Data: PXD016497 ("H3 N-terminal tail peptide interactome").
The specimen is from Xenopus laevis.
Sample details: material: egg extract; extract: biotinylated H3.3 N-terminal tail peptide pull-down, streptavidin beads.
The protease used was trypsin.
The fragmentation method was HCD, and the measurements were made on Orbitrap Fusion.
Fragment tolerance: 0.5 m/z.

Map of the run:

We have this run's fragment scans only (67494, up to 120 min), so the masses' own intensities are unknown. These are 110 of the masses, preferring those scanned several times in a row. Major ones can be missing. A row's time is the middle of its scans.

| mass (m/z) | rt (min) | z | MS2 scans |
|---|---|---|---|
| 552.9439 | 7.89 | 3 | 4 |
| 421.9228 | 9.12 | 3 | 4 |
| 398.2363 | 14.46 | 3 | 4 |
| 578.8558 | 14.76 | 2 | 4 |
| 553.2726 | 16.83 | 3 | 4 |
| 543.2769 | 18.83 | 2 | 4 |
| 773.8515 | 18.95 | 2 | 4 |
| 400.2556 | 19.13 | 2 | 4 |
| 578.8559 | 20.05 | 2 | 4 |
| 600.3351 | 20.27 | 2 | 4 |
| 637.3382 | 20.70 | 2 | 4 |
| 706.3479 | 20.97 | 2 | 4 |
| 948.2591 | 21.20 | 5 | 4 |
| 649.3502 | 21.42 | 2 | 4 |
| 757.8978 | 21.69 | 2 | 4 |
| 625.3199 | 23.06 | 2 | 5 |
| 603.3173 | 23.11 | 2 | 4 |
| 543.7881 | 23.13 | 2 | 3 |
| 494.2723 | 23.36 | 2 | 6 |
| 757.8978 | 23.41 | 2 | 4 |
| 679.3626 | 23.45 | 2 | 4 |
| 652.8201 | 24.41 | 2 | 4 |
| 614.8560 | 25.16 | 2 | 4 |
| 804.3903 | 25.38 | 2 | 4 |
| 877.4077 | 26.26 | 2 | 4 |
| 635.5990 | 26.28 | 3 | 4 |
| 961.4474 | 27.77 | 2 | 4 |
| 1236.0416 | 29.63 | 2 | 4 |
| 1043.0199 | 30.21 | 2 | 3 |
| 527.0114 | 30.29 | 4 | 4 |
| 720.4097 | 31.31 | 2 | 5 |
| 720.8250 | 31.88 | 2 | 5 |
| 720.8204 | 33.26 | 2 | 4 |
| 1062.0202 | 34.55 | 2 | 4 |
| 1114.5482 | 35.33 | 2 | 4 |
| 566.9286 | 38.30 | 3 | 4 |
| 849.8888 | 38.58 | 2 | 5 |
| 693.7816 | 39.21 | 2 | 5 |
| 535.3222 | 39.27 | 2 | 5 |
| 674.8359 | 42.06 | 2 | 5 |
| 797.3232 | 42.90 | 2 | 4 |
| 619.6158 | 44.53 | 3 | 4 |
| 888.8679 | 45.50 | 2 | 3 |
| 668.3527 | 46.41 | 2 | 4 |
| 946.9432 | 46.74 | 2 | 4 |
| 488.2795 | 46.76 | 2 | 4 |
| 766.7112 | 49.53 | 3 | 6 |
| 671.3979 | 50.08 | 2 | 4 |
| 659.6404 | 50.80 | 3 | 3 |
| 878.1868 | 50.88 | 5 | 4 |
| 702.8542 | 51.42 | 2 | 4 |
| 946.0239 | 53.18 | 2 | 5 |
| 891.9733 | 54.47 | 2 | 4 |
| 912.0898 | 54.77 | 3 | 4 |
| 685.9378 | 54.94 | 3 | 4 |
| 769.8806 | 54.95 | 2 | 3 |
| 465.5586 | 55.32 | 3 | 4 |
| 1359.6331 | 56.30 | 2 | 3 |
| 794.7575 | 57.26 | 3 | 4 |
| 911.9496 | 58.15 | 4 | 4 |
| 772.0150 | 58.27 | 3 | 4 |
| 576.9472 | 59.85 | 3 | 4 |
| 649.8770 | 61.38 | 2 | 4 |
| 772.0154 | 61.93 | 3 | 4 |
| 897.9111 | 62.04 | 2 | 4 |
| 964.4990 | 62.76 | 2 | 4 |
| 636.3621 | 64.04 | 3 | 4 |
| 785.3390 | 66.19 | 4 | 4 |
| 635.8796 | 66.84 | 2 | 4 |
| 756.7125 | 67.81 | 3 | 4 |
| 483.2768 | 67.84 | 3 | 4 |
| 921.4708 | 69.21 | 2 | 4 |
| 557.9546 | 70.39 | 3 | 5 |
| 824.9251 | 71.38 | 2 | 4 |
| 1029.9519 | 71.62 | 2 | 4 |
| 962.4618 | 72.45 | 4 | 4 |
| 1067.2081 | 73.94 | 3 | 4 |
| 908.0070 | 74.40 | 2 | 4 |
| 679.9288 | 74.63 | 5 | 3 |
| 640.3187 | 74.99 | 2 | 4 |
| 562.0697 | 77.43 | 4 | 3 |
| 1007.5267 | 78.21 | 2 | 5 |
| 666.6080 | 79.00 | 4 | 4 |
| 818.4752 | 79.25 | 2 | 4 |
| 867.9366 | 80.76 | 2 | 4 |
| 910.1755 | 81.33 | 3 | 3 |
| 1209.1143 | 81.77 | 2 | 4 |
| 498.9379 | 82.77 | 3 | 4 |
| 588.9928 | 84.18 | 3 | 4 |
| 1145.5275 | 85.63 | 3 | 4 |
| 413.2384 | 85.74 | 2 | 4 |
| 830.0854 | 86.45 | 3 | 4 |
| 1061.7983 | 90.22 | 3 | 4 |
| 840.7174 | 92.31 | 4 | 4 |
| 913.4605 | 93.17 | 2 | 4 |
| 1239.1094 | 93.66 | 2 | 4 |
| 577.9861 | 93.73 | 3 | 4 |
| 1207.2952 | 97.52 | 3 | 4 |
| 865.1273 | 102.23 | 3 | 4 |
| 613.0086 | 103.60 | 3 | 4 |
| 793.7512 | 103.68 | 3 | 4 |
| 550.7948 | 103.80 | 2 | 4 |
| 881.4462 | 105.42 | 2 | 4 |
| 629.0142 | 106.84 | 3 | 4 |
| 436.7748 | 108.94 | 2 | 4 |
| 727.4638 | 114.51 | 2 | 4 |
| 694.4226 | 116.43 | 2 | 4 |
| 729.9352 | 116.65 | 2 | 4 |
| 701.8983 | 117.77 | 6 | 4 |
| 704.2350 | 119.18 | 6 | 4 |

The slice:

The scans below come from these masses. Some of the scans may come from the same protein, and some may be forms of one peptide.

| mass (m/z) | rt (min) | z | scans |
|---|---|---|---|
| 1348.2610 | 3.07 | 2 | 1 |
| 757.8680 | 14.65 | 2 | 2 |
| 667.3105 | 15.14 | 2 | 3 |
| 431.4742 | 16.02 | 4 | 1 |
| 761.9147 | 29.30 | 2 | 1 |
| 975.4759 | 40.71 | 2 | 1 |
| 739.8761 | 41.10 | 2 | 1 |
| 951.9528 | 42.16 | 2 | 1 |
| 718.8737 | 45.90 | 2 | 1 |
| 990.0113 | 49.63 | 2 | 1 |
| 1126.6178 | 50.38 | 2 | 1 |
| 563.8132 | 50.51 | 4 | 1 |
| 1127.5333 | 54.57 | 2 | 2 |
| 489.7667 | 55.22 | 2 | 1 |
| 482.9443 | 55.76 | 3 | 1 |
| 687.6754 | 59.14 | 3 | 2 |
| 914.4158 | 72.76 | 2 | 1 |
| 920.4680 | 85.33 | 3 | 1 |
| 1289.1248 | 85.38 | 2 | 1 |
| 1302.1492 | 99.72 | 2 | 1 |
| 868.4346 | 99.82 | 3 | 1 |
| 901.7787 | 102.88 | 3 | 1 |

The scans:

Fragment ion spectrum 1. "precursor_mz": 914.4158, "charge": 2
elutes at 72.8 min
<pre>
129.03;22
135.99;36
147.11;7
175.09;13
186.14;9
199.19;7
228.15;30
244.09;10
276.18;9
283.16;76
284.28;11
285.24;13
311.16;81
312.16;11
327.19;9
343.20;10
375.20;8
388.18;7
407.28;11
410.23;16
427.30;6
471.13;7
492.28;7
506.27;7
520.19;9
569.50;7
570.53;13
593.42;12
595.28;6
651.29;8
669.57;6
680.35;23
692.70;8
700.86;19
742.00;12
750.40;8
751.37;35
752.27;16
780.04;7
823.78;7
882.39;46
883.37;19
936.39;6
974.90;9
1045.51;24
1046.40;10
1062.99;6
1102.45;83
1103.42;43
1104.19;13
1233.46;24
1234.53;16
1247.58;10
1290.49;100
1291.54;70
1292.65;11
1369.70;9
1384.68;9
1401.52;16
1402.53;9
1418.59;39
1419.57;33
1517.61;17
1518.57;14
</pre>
Interpretation: YFVQGMGYMASSVMTR, very high
Peak assignments: 1290.49: y12, 1102.45: y10, 311.16: b2, 283.16: a2, 1291.54: y12 13C, 882.39: y8, 1103.42: y10 13C, 1418.59: y13, 751.37: y7, 1419.57: y13 13C, 1045.51: y9, 1233.46: y11, 680.35: y6, 883.37: y8 13C, 700.86: y13-H2O++, 1517.61: y14, 752.27: y7 13C, 1234.53: y11 13C, 1401.52: y13-NH3, 410.23: b3, 1518.57: y14 13C, 175.09: y1, 593.42: y5, 407.28: y3, 1046.40: y9 13C, 276.18: y2, 1402.53: y13-NH3 13C, 520.19: b4-H2O, 750.40: y14-H2O++, 506.27: y4, 823.78: y15-H2O++, 595.28: b5

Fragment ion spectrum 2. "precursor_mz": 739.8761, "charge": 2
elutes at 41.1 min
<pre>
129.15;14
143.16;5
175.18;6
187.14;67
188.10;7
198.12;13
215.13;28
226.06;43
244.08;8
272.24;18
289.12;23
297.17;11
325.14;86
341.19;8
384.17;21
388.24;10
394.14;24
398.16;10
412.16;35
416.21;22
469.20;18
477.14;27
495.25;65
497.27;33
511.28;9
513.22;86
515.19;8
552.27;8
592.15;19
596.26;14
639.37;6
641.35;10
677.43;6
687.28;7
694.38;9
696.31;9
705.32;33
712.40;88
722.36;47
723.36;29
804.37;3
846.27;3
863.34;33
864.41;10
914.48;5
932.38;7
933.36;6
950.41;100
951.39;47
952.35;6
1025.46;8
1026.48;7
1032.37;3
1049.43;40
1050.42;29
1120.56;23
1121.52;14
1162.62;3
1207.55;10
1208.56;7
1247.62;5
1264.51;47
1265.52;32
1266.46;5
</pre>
Interpretation: TLGSAVSSALTSDNR, very high
Peak assignments: 950.41: y9, 187.14: a2, 951.39: y9 13C, 1264.51: y13, 1049.43: y10, 412.16: b5-H2O, 863.34: y8, 705.32: y6, 1265.52: y13 13C, 1050.42: y10 13C, 215.13: b2, 289.12: y2, 1120.56: y11, 592.15: y5, 272.24: b3, 1121.52: y11 13C, 1207.55: y12, 864.41: y8 13C, 511.28: b6-H2O, 341.19: b4-H2O, 244.08: a3, 1208.56: y12 13C, 932.38: y9-H2O, 687.28: y6-H2O, 175.18: y1, 1247.62: y13-NH3, 1162.62: a13, 1032.37: y10-NH3, 846.27: y8-NH3

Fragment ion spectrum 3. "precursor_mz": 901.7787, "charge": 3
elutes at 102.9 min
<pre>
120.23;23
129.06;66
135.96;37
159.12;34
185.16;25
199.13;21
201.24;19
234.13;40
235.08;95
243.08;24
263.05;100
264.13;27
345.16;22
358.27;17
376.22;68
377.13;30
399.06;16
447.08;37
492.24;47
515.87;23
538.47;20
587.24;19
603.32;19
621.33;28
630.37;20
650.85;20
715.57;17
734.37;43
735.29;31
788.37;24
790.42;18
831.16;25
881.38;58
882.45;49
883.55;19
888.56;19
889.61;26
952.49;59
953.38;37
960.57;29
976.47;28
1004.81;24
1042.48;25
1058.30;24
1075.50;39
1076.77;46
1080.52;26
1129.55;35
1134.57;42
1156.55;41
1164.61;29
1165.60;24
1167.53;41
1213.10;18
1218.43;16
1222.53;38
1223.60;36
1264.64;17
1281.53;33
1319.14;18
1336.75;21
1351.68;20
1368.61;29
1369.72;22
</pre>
Interpretation: DFLASALNKDFLSNSQAFLEEESK, very high
Peak assignments: 263.05: b2, 235.08: a2, 376.22: b3, 129.06: y1-H2O, 952.49: y8, 881.38: y7, 492.24: y4, 734.37: y6, 1167.53: y10, 234.13: y2, 1075.50: b10, 1222.53: b11, 953.38: y8 13C, 447.08: b4, 1223.60: b11 13C, 1129.55: y20++, 1281.53: y11, 1368.61: y12, 1164.61: y21++, 960.57: b9, 621.33: y5, 976.47: b18-H2O++, 1080.52: y9, 1042.48: b19++, 345.16: y3-H2O, 1369.72: y12 13C, 538.47: b10++, 587.24: b6-H2O

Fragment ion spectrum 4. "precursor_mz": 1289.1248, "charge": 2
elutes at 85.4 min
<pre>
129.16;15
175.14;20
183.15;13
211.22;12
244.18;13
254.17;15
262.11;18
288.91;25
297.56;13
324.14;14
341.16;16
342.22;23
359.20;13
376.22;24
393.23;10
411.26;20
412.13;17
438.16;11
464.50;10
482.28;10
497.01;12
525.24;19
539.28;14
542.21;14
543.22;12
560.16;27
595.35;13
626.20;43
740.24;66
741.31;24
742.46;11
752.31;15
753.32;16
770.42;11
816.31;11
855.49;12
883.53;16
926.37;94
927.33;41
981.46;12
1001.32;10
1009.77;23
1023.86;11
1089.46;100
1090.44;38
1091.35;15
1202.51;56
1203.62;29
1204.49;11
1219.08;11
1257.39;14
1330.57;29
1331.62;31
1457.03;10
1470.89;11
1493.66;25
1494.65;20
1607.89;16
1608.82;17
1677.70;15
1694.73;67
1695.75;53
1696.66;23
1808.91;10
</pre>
Interpretation: ASISNSPLISNYQLYWNSYNSR, very high
Peak assignments: 1089.46: y8, 926.37: y7, 1694.73: y13, 740.24: y6, 1202.51: y9, 1695.75: y13 13C, 626.20: y5, 927.33: y7 13C, 1090.44: y8 13C, 1331.62: y10 13C, 1330.57: y10, 1203.62: y9 13C, 560.16: b6, 1493.66: y11, 376.22: y3, 741.31: y6 13C, 1494.65: y11 13C, 175.14: y1, 262.11: y2, 341.16: b4-H2O, 883.53: b9, 753.32: b8-NH3, 752.31: b8-H2O, 1677.70: y13-NH3, 254.17: b3-H2O, 539.28: y4, 542.21: b6-H2O, 359.20: b4, 244.18: a3 or y2-H2O, 855.49: a9, 770.42: b8

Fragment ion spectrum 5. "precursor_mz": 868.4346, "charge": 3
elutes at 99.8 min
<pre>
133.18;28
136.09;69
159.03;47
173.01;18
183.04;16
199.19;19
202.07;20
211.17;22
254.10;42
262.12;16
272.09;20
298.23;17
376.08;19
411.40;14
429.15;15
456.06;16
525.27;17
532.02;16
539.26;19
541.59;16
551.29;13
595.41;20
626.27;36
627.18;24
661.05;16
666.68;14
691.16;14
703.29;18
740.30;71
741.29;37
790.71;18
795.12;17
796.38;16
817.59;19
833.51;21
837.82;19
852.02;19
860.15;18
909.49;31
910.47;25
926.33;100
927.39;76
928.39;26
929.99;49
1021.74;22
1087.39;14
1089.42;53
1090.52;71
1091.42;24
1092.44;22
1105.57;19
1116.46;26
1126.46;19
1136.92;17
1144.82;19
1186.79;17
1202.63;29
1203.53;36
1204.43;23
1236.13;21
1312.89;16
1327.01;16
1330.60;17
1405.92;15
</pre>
Interpretation: ASILNSPLISNYQLYWNSYNSR, very high
Peak assignments: 926.33: y7, 927.39: y7 13C, 740.30: y6, 136.09: imm. Y, 1089.42: y8, 254.10: b3-H2O, 741.29: y6 13C, 626.27: y5, 909.49: b9, 1202.63: y9, 272.09: b3, 376.08: y3, 539.26: y4, 1105.57: b19-H2O++, 1330.60: y10, 262.12: y2, 796.38: b8

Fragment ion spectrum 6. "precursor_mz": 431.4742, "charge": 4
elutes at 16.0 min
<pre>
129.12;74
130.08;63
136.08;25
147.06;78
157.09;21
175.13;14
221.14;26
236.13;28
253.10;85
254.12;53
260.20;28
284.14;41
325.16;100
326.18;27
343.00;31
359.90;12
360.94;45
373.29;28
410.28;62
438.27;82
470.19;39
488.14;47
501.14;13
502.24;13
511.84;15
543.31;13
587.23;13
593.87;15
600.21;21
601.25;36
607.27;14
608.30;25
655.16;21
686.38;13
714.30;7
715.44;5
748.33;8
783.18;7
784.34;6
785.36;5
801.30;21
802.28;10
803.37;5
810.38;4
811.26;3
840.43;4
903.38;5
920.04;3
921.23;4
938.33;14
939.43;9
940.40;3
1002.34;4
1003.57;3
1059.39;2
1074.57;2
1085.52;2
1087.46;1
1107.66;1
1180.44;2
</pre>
Interpretation: RPAIVTFHDVGMDHK, very high
Peak assignments: 325.16: b3, 438.27: b4, 147.06: y1, 129.12: a1, 410.28: a4, 284.14: y2, 470.19: y8++, 236.13: b2-H2O, 801.30: y7, 593.87: y10++, 938.33: y8, 587.23: y5, 686.38: y6, 543.31: y9++, 802.28: y7 13C, 939.43: y8 13C, 1085.52: y9

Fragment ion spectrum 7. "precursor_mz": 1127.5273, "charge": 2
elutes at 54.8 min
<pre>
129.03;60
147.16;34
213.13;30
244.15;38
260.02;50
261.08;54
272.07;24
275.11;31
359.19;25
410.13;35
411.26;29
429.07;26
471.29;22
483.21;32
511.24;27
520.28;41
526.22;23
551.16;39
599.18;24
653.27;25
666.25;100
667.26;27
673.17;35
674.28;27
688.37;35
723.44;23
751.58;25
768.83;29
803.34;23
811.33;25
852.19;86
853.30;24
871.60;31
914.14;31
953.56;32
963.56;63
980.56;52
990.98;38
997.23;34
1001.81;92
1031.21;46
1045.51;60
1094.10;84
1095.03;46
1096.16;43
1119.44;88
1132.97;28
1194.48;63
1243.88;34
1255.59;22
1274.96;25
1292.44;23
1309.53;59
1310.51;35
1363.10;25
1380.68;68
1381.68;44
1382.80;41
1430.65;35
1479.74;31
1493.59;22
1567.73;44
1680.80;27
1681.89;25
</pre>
Interpretation: ASLSSQNSVADDVQSVDFEQK, very high
Peak assignments: 666.25: y5, 852.19: y7, 1380.68: y12, 1194.48: y10, 129.03: y1-H2O, 1309.53: y11, 980.56: y8, 1381.68: y12 13C, 551.16: y4, 244.15: a3, 1310.51: y11 13C, 688.37: b7, 147.16: y1, 275.11: y2, 1479.74: y13, 1680.80: y15, 667.26: y5 13C, 1681.89: y15 13C, 359.19: b4, 853.30: y7 13C, 272.07: b3, 1292.44: y11-NH3

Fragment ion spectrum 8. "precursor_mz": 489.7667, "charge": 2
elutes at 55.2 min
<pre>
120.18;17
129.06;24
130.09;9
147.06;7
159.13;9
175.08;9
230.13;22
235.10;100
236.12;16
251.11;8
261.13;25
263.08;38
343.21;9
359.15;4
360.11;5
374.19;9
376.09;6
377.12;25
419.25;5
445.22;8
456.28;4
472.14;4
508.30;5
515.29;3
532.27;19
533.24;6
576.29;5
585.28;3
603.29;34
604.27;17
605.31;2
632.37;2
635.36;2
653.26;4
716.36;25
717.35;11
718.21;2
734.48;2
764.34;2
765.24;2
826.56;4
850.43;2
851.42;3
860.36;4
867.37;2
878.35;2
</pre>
Interpretation: DFLASALNK, very high
Peak assignments: 235.10: a2, 263.08: b2, 603.29: y6, 261.13: y2, 716.36: y7, 129.06: y1-H2O, 532.27: y5, 604.27: y6 13C, 120.18: imm. F, 717.35: y7 13C, 374.19: y3, 445.22: y4, 147.06: y1, 533.24: y5 13C, 376.09: b3, 419.25: a4, 515.29: y5-NH3, 585.28: y6-H2O

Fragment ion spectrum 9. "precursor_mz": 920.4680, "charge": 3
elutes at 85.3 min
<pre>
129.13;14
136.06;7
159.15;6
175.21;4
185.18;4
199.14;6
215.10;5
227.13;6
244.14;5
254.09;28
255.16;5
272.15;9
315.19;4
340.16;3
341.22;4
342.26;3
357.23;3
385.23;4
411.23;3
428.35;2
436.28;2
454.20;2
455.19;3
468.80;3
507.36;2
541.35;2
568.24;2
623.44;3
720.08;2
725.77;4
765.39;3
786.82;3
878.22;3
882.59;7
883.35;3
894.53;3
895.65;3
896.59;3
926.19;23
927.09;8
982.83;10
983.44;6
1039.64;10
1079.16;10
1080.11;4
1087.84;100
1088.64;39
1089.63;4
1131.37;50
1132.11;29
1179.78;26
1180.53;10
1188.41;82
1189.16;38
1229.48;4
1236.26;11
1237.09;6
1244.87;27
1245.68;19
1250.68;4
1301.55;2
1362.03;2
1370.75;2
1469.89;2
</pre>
Interpretation: ASILNSPLISNYQLYWNSYNSRR, very high
Peak assignments: 1087.84: y17++, 1188.41: y19++, 1131.37: y18++, 254.09: b3-H2O, 1244.87: y20++, 926.19: y14++, 982.83: y15++, 272.15: b3, 136.06: imm. Y, 882.59: y13++, 244.14: a3, 385.23: b4, 175.21: y1, 765.39: y6-NH3, 896.59: y7, 623.44: y9++, 1301.55: y21++

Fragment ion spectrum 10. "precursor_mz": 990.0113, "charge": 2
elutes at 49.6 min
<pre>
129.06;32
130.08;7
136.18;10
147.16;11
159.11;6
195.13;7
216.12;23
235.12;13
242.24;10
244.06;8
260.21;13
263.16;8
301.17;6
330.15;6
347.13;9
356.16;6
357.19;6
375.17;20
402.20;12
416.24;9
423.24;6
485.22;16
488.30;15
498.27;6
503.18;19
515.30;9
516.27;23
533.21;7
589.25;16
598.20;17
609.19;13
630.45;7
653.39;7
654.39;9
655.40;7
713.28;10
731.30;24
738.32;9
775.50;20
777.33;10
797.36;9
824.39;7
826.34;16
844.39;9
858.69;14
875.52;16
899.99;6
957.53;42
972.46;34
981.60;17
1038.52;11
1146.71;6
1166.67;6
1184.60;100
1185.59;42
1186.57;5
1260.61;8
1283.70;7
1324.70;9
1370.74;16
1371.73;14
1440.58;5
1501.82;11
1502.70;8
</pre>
Interpretation: YVSQMSVPEQAELEKLK, very high
Peak assignments: 1184.60: y10, 1185.59: y10 13C, 129.06: y1-H2O, 1370.74: y12, 875.52: b8-NH3, 1371.73: y12 13C, 609.19: b5, 260.21: y2, 235.12: a2, 147.16: y1, 1501.82: y13, 777.33: b7-H2O, 242.24: y2-H2O, 263.16: b2, 1502.70: y13 13C, 630.45: y5, 1283.70: y11, 1166.67: y10-H2O

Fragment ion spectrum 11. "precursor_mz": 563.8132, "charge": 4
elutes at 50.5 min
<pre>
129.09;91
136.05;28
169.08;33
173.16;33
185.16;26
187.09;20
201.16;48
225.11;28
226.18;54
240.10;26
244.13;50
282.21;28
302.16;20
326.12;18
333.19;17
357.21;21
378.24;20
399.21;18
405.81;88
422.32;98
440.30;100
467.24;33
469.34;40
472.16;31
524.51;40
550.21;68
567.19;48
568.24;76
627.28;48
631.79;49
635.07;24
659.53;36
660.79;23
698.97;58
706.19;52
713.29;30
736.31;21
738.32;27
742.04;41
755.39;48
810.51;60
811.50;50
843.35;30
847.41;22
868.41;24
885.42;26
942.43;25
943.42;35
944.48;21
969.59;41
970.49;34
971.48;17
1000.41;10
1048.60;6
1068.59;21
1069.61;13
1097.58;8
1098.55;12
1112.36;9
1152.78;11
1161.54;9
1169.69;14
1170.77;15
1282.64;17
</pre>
Interpretation: HSIETPYGVVTVTIQGTPKPK, very high
Peak assignments: 129.09: y1-H2O, 568.24: b5, 550.21: b5-H2O, 226.18: y2-H2O, 244.13: y2, 627.28: y6, 755.39: y7, 969.59: y9, 469.34: y4, 467.24: b4, 713.29: y14++, 843.35: y16++, 225.11: b2, 136.05: imm. Y, 738.32: y7-NH3, 885.42: b8, 635.07: y12++, 868.41: y8, 357.21: y10+++, 1068.59: y10, 378.24: y7++, 187.09: y3++, 333.19: b6++, 1169.69: y11, 1069.61: y10 13C, 1048.60: y20-H2O++

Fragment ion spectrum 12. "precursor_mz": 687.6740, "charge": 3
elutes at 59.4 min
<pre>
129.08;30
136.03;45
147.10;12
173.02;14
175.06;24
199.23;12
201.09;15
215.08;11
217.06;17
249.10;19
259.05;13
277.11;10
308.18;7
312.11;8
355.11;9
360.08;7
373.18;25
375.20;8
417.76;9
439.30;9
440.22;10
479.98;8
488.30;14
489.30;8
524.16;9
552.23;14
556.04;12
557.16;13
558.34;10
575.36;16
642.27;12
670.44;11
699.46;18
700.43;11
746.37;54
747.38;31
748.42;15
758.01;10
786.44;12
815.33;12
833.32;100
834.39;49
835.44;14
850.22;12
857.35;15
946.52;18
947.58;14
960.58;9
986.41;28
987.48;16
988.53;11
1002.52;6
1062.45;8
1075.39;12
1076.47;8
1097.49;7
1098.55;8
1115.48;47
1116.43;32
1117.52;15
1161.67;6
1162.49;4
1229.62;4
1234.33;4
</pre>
Interpretation: MLGHLFSAEEISGNSDVVR, very high
Peak assignments: 833.32: y8, 746.37: y7, 834.39: y8 13C, 1115.48: b10, 1116.43: b10 13C, 747.38: y7 13C, 986.41: b9, 373.18: y3, 175.06: y1, 946.52: y9, 699.46: b6, 217.06: a2, 575.36: y5, 987.48: b9 13C, 857.35: b8, 488.30: y4, 552.23: b5, 947.58: y9 13C, 815.33: y8-H2O, 1075.39: y10, 786.44: b7, 277.11: b5++, 439.30: b4, 355.11: y3-H2O, 1076.47: y10 13C, 1097.49: b10-H2O

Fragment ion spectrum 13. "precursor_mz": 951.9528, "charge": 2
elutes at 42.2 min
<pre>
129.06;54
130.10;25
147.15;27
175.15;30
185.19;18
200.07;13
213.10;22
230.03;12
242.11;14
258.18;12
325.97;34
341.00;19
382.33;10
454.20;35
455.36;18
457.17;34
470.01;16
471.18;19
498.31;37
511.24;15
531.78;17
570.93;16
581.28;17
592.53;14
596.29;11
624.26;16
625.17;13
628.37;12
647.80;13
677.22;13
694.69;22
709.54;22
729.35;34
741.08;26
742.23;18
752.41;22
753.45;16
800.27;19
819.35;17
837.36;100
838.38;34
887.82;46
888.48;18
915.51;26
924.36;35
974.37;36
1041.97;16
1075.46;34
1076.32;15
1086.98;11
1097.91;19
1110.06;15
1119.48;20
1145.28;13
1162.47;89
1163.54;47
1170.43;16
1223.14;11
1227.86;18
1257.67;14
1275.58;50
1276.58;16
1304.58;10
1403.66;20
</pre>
Interpretation: ACPDLQLSTSSAGTNPANR, very high
Peak assignments: 1162.47: y12, 1275.58: y13, 1163.54: y12 13C, 974.37: y10, 457.17: y4, 1075.46: y11, 729.35: y7, 175.15: y1, 147.15: a2, 1403.66: y14, 800.27: y8, 1276.58: y13 13C, 1076.32: y11 13C, 628.37: b6, 1304.58: a14

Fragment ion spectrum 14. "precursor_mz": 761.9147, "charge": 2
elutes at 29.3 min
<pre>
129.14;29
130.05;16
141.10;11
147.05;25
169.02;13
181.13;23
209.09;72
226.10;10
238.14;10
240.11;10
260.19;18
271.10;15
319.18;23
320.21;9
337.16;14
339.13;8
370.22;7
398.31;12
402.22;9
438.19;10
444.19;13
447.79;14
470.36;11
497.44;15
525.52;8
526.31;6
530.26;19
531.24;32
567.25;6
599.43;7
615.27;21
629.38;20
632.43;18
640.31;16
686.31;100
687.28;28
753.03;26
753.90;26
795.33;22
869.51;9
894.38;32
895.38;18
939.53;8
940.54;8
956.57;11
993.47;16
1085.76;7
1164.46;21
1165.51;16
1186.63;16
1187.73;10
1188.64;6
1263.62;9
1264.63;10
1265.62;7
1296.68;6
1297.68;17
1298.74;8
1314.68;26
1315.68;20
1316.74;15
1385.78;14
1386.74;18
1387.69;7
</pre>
Interpretation: HAQTEEVVVGNVIK, very high
Peak assignments: 209.09: b2, 894.38: b8, 129.14: y1-H2O, 753.03: prec-H2O++, 1314.68: y12, 147.05: y1, 319.18: b3-H2O, 181.13: a2, 795.33: b7, 1164.46: b11, 629.38: y6, 1315.68: y12 13C, 530.26: y5, 895.38: b8 13C, 260.19: y2, 632.43: b12++, 1297.68: y12-NH3, 1186.63: y11, 1165.51: b11 13C, 993.47: b9, 497.44: b9++, 447.79: b8++, 337.16: b3, 1385.78: y13, 398.31: b7++, 956.57: y9, 1187.73: y11 13C, 438.19: b4, 1263.62: b12, 1298.74: y12-NH3 13C, 939.53: y9-NH3, 1085.76: y10, 1296.68: y12-H2O, 567.25: b5

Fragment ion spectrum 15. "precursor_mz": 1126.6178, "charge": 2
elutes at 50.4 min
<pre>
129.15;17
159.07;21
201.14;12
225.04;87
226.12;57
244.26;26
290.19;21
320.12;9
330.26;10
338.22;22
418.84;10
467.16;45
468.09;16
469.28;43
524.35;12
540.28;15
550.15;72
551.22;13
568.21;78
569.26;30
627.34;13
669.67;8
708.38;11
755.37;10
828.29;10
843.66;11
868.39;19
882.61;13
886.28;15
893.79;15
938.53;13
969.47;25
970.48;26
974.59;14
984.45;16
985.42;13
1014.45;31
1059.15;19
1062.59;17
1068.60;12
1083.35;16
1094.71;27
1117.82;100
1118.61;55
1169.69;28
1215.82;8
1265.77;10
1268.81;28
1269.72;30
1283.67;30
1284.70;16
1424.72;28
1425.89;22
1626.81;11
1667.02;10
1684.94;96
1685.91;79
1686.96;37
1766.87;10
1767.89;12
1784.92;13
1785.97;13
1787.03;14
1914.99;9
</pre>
Same neutral mass as scan 11, in a different charge state and at about the same time. Recurring here: that scan's b5, y2, y4, y6, y7, y9, y10 and y11.
Interpretation: HSIETPYGVVTVTIQGTPKPK, very high
Peak assignments: 1117.82: prec-H2O++, 1684.94: y16, 225.04: b2, 1685.91: y16 13C, 568.21: b5, 550.15: b5-H2O, 467.16: b4, 469.28: y4, 1014.45: y19++, 1283.67: b12, 569.26: b5 13C, 1169.69: y11, 1268.81: y12, 1424.72: y14, 244.26: y2, 969.47: y9, 1425.89: y14 13C, 338.22: b3, 868.39: y8 or b8-NH3, 129.15: y1-H2O, 984.45: b9, 468.09: b4 13C, 1284.70: b12 13C, 893.79: y17++, 540.28: a5, 1787.03: y17 13C, 551.22: b5-H2O 13C, 627.34: y6, 1785.97: y17, 1767.89: y17-H2O, 1068.60: y10, 1667.02: y16-H2O, 828.29: b7, 1766.87: b17-NH3, 755.37: y7, 1914.99: y18, 320.12: b3-H2O

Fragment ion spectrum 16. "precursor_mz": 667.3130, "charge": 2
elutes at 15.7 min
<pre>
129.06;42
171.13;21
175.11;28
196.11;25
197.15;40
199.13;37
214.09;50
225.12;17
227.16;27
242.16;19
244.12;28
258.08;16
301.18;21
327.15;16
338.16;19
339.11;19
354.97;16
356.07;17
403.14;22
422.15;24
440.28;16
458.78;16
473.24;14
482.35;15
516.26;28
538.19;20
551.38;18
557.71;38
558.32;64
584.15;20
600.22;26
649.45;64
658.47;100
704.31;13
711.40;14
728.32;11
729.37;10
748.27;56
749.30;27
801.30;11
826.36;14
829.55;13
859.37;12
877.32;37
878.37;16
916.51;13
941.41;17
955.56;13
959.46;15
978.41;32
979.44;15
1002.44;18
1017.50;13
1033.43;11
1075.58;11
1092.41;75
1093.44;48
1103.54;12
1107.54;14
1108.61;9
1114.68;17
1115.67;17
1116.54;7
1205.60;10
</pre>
Interpretation: QLNTECEINNR, very high
Peak assignments: 658.47: prec-H2O++, 1092.41: y9, 748.27: y6, 214.09: a2, 1093.44: y9 13C, 877.32: y7, 978.41: y8, 175.11: y1, 516.26: y4, 749.30: y6 13C, 403.14: y3, 242.16: b2, 338.16: b3-H2O, 356.07: b3, 225.12: b2-NH3, 878.37: y7 13C, 979.44: y8 13C, 801.30: b7-NH3, 1205.60: y10

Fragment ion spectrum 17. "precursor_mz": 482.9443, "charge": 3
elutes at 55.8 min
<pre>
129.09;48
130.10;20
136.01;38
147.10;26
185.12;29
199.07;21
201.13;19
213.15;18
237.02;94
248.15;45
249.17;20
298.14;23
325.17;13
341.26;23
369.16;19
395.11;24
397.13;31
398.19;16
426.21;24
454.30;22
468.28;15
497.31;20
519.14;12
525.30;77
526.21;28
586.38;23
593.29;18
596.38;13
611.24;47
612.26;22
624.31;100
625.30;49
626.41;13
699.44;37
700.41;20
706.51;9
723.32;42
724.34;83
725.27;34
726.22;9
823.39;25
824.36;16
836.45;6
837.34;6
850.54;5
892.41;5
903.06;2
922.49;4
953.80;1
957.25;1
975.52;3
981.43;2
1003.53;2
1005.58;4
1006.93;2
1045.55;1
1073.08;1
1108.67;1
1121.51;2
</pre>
Interpretation: KPEAVVVLESFTK, very high
Peak assignments: 624.31: b6, 724.34: y6, 525.30: b5, 625.30: b6 13C, 129.09: y1-H2O, 611.24: y5, 248.15: y2, 723.32: b7, 725.27: y6 13C, 526.21: b5 13C, 147.10: y1, 823.39: y7, 426.21: b4, 395.11: y3, 612.26: y5 13C, 497.31: a5, 593.29: y5-H2O, 824.36: y7 13C, 836.45: b8, 922.49: y8

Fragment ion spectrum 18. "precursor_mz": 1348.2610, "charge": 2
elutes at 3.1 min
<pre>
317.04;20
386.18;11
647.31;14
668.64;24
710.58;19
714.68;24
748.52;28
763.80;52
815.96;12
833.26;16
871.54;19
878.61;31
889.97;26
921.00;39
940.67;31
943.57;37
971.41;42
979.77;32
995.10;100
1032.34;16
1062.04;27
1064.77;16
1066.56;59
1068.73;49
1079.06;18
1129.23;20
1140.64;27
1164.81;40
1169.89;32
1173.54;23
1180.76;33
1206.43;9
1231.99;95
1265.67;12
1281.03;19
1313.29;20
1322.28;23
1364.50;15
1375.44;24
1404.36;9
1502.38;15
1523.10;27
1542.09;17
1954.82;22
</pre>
Interpretation: unknown

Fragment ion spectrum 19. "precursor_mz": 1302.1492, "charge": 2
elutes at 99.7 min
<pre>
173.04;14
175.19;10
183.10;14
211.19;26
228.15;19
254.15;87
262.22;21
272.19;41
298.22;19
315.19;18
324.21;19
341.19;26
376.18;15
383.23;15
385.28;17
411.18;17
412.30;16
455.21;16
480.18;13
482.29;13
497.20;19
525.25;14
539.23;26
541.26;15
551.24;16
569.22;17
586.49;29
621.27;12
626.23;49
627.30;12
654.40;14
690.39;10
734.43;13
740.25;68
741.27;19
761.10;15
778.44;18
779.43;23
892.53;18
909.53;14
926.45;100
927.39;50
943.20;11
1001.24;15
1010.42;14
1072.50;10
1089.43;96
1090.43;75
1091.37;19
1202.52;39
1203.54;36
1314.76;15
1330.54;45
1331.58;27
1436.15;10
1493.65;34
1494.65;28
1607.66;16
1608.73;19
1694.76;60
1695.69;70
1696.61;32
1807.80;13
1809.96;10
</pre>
Same neutral mass as scan 5, at another charge and at about the same time. The peaks in common include scan 5's y3, y4, y5, y6, y7, y8, y9 and y10.
Interpretation: ASILNSPLISNYQLYWNSYNSR, very high
Peak assignments: 926.45: y7, 1089.43: y8, 254.15: b3-H2O, 1090.43: y8 13C, 1695.69: y13 13C, 740.25: y6, 1694.76: y13, 927.39: y7 13C, 626.23: y5, 1330.54: y10, 272.19: b3, 1202.52: y9, 1203.54: y9 13C, 1493.65: y11, 586.49: b6, 1494.65: y11 13C, 1331.58: y10 13C, 539.23: y4, 779.43: b8-NH3, 262.22: y2, 1608.73: y12 13C, 741.27: y6 13C, 892.53: b9-NH3, 778.44: b8-H2O, 569.22: b6-NH3, 385.28: b4, 1607.66: y12, 376.18: y3, 909.53: b9, 1807.80: y14, 482.29: b5-NH3, 627.30: y5 13C, 175.19: y1, 1072.50: y8-NH3

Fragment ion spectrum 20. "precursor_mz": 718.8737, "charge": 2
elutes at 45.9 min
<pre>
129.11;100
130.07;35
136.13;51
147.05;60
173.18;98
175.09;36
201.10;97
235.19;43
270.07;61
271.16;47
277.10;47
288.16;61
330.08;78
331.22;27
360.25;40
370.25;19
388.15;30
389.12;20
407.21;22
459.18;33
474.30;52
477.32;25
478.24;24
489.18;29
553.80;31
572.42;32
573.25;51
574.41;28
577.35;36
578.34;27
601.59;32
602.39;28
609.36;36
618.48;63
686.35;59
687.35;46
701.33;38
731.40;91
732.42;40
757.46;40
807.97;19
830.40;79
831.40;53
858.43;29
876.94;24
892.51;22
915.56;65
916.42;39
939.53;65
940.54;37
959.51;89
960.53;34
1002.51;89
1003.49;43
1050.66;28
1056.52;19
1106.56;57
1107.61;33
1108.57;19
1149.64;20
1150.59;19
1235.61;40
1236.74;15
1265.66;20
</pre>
Interpretation: ATDFSGTALVNNVK, very high
Peak assignments: 129.11: y1-H2O, 173.18: b2, 1002.51: y10, 915.56: y9, 270.07: b3-H2O, 288.16: b3, 147.05: y1, 686.35: y6, 474.30: y4, 573.25: y5, 1003.49: y10 13C, 757.46: y7, 360.25: y3, 916.42: y9 13C, 858.43: y8, 407.21: a4, 1149.64: y11

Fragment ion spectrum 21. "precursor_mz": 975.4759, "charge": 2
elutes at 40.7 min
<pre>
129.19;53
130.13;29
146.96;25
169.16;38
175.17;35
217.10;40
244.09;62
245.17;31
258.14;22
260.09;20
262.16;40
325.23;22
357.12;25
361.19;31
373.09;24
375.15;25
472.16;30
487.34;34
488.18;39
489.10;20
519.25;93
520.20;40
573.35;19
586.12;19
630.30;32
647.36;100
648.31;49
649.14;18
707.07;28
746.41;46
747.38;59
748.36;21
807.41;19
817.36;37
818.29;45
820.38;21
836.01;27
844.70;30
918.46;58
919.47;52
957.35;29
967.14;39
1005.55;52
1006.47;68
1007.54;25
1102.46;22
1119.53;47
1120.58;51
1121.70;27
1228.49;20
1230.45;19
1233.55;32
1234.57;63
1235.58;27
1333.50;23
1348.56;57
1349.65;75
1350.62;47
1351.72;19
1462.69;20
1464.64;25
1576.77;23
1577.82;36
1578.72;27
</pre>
Interpretation: LMQDLDNNSTAVQGTVSR picked at isotope +1, very high
Peak assignments: 647.36: y6, 519.25: y5, 918.46: y9, 1348.56: y13, 1005.55: y10, 648.31: y6 13C, 1119.53: y11, 746.41: y7, 217.10: a2, 520.20: y5 13C, 262.16: y2, 488.18: b4, 817.36: y8, 175.17: y1, 1233.55: y12, 630.30: y6-NH3, 361.19: y3, 373.09: b3, 1576.77: y15, 1102.46: y11-NH3, 573.35: a5

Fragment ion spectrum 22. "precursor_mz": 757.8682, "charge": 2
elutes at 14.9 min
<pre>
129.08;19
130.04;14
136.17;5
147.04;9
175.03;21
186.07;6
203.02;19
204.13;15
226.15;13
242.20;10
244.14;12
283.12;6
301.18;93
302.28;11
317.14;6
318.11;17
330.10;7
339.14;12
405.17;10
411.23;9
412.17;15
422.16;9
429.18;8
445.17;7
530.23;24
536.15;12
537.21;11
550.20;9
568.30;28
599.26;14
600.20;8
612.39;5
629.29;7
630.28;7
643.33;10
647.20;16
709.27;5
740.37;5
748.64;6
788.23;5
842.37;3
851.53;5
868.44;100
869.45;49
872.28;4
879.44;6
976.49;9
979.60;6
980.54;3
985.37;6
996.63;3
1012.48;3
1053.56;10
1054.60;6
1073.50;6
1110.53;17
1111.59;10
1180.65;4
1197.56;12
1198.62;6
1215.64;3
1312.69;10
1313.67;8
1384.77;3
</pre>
Interpretation: MADSGGQPQITQPGK, very high
Peak assignments: 868.44: y8, 301.18: y3, 869.45: y8 13C, 530.23: y5, 175.03: a2, 203.02: b2, 129.08: y1-H2O, 1110.53: y11, 318.11: b3, 647.20: b7, 204.13: y2, 412.17: y4-NH3, 599.26: y12++, 1197.56: y12, 1111.59: y11 13C, 1053.56: y10, 643.33: y6, 405.17: b4, 1312.69: y13, 411.23: y4-H2O, 147.04: y1, 1313.67: y13 13C, 429.18: y4, 629.29: b7-H2O, 283.12: y3-H2O, 186.07: y2-H2O, 985.37: b10, 979.60: y9-NH3, 1198.62: y12 13C, 1054.60: y10 13C, 851.53: y8-NH3, 872.28: b9, 1180.65: y12-NH3, 980.54: y9-NH3 13C, 996.63: y9

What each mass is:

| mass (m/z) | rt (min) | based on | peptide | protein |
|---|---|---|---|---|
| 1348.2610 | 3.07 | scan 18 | no label | - |
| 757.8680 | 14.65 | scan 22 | MADSGGQPQITQPGK | ndrg2 |
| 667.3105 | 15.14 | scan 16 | QLNTECEINNR | pcm1 |
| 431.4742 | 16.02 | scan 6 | RPAIVTFHDVGMDHK | ndrg2 |
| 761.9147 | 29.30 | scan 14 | HAQTEEVVVGNVIK | pcm1 |
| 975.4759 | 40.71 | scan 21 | LMQDLDNNSTAVQGTVSR picked at isotope +1 | pcm1 |
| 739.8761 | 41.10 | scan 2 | TLGSAVSSALTSDNR | pcm1 |
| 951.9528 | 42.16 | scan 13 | ACPDLQLSTSSAGTNPANR | pcm1 |
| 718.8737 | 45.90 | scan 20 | ATDFSGTALVNNVK | pcm1 |
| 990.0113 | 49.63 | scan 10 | YVSQMSVPEQAELEKLK | pcm1 |
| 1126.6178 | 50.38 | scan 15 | HSIETPYGVVTVTIQGTPKPK | ndrg2 |
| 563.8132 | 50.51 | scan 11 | HSIETPYGVVTVTIQGTPKPK | ndrg2 |
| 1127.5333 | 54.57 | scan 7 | ASLSSQNSVADDVQSVDFEQK | pcm1 |
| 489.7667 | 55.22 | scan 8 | DFLASALNK | pcm1 |
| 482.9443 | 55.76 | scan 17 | KPEAVVVLESFTK | pcm1 |
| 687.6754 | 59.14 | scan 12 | MLGHLFSAEEISGNSDVVR | ndrg2 |
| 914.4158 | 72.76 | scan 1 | YFVQGMGYMASSVMTR | ndrg2 |
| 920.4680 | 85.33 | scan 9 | ASILNSPLISNYQLYWNSYNSRR | a variant or close relative of ndrg2 |
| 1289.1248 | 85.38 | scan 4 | ASISNSPLISNYQLYWNSYNSR | ndrg2 |
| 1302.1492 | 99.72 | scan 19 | ASILNSPLISNYQLYWNSYNSR | a variant or close relative of ndrg2 |
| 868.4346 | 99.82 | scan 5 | ASILNSPLISNYQLYWNSYNSR | a variant or close relative of ndrg2 |
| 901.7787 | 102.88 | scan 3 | DFLASALNKDFLSNSQAFLEEESK | pcm1 |

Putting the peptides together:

- Scans 1, 4, 5, 6, 9, 11, 12, 15, 19 and 22: 8 peptides of Protein NDRG2 (ndrg2, Q7ZY73) or of its close relatives.
- Scans 2, 3, 7, 8, 10, 13, 14, 16, 17, 20 and 21: 11 peptides of Pericentriolar material 1 protein (pcm1, Q9PVV4). These scans cover residues 86-102, 169-192, 481-495, 614-624, 669-689, 800-818, 1370-1383, 1714-1744 and 1912-1925 of its 2031 residues.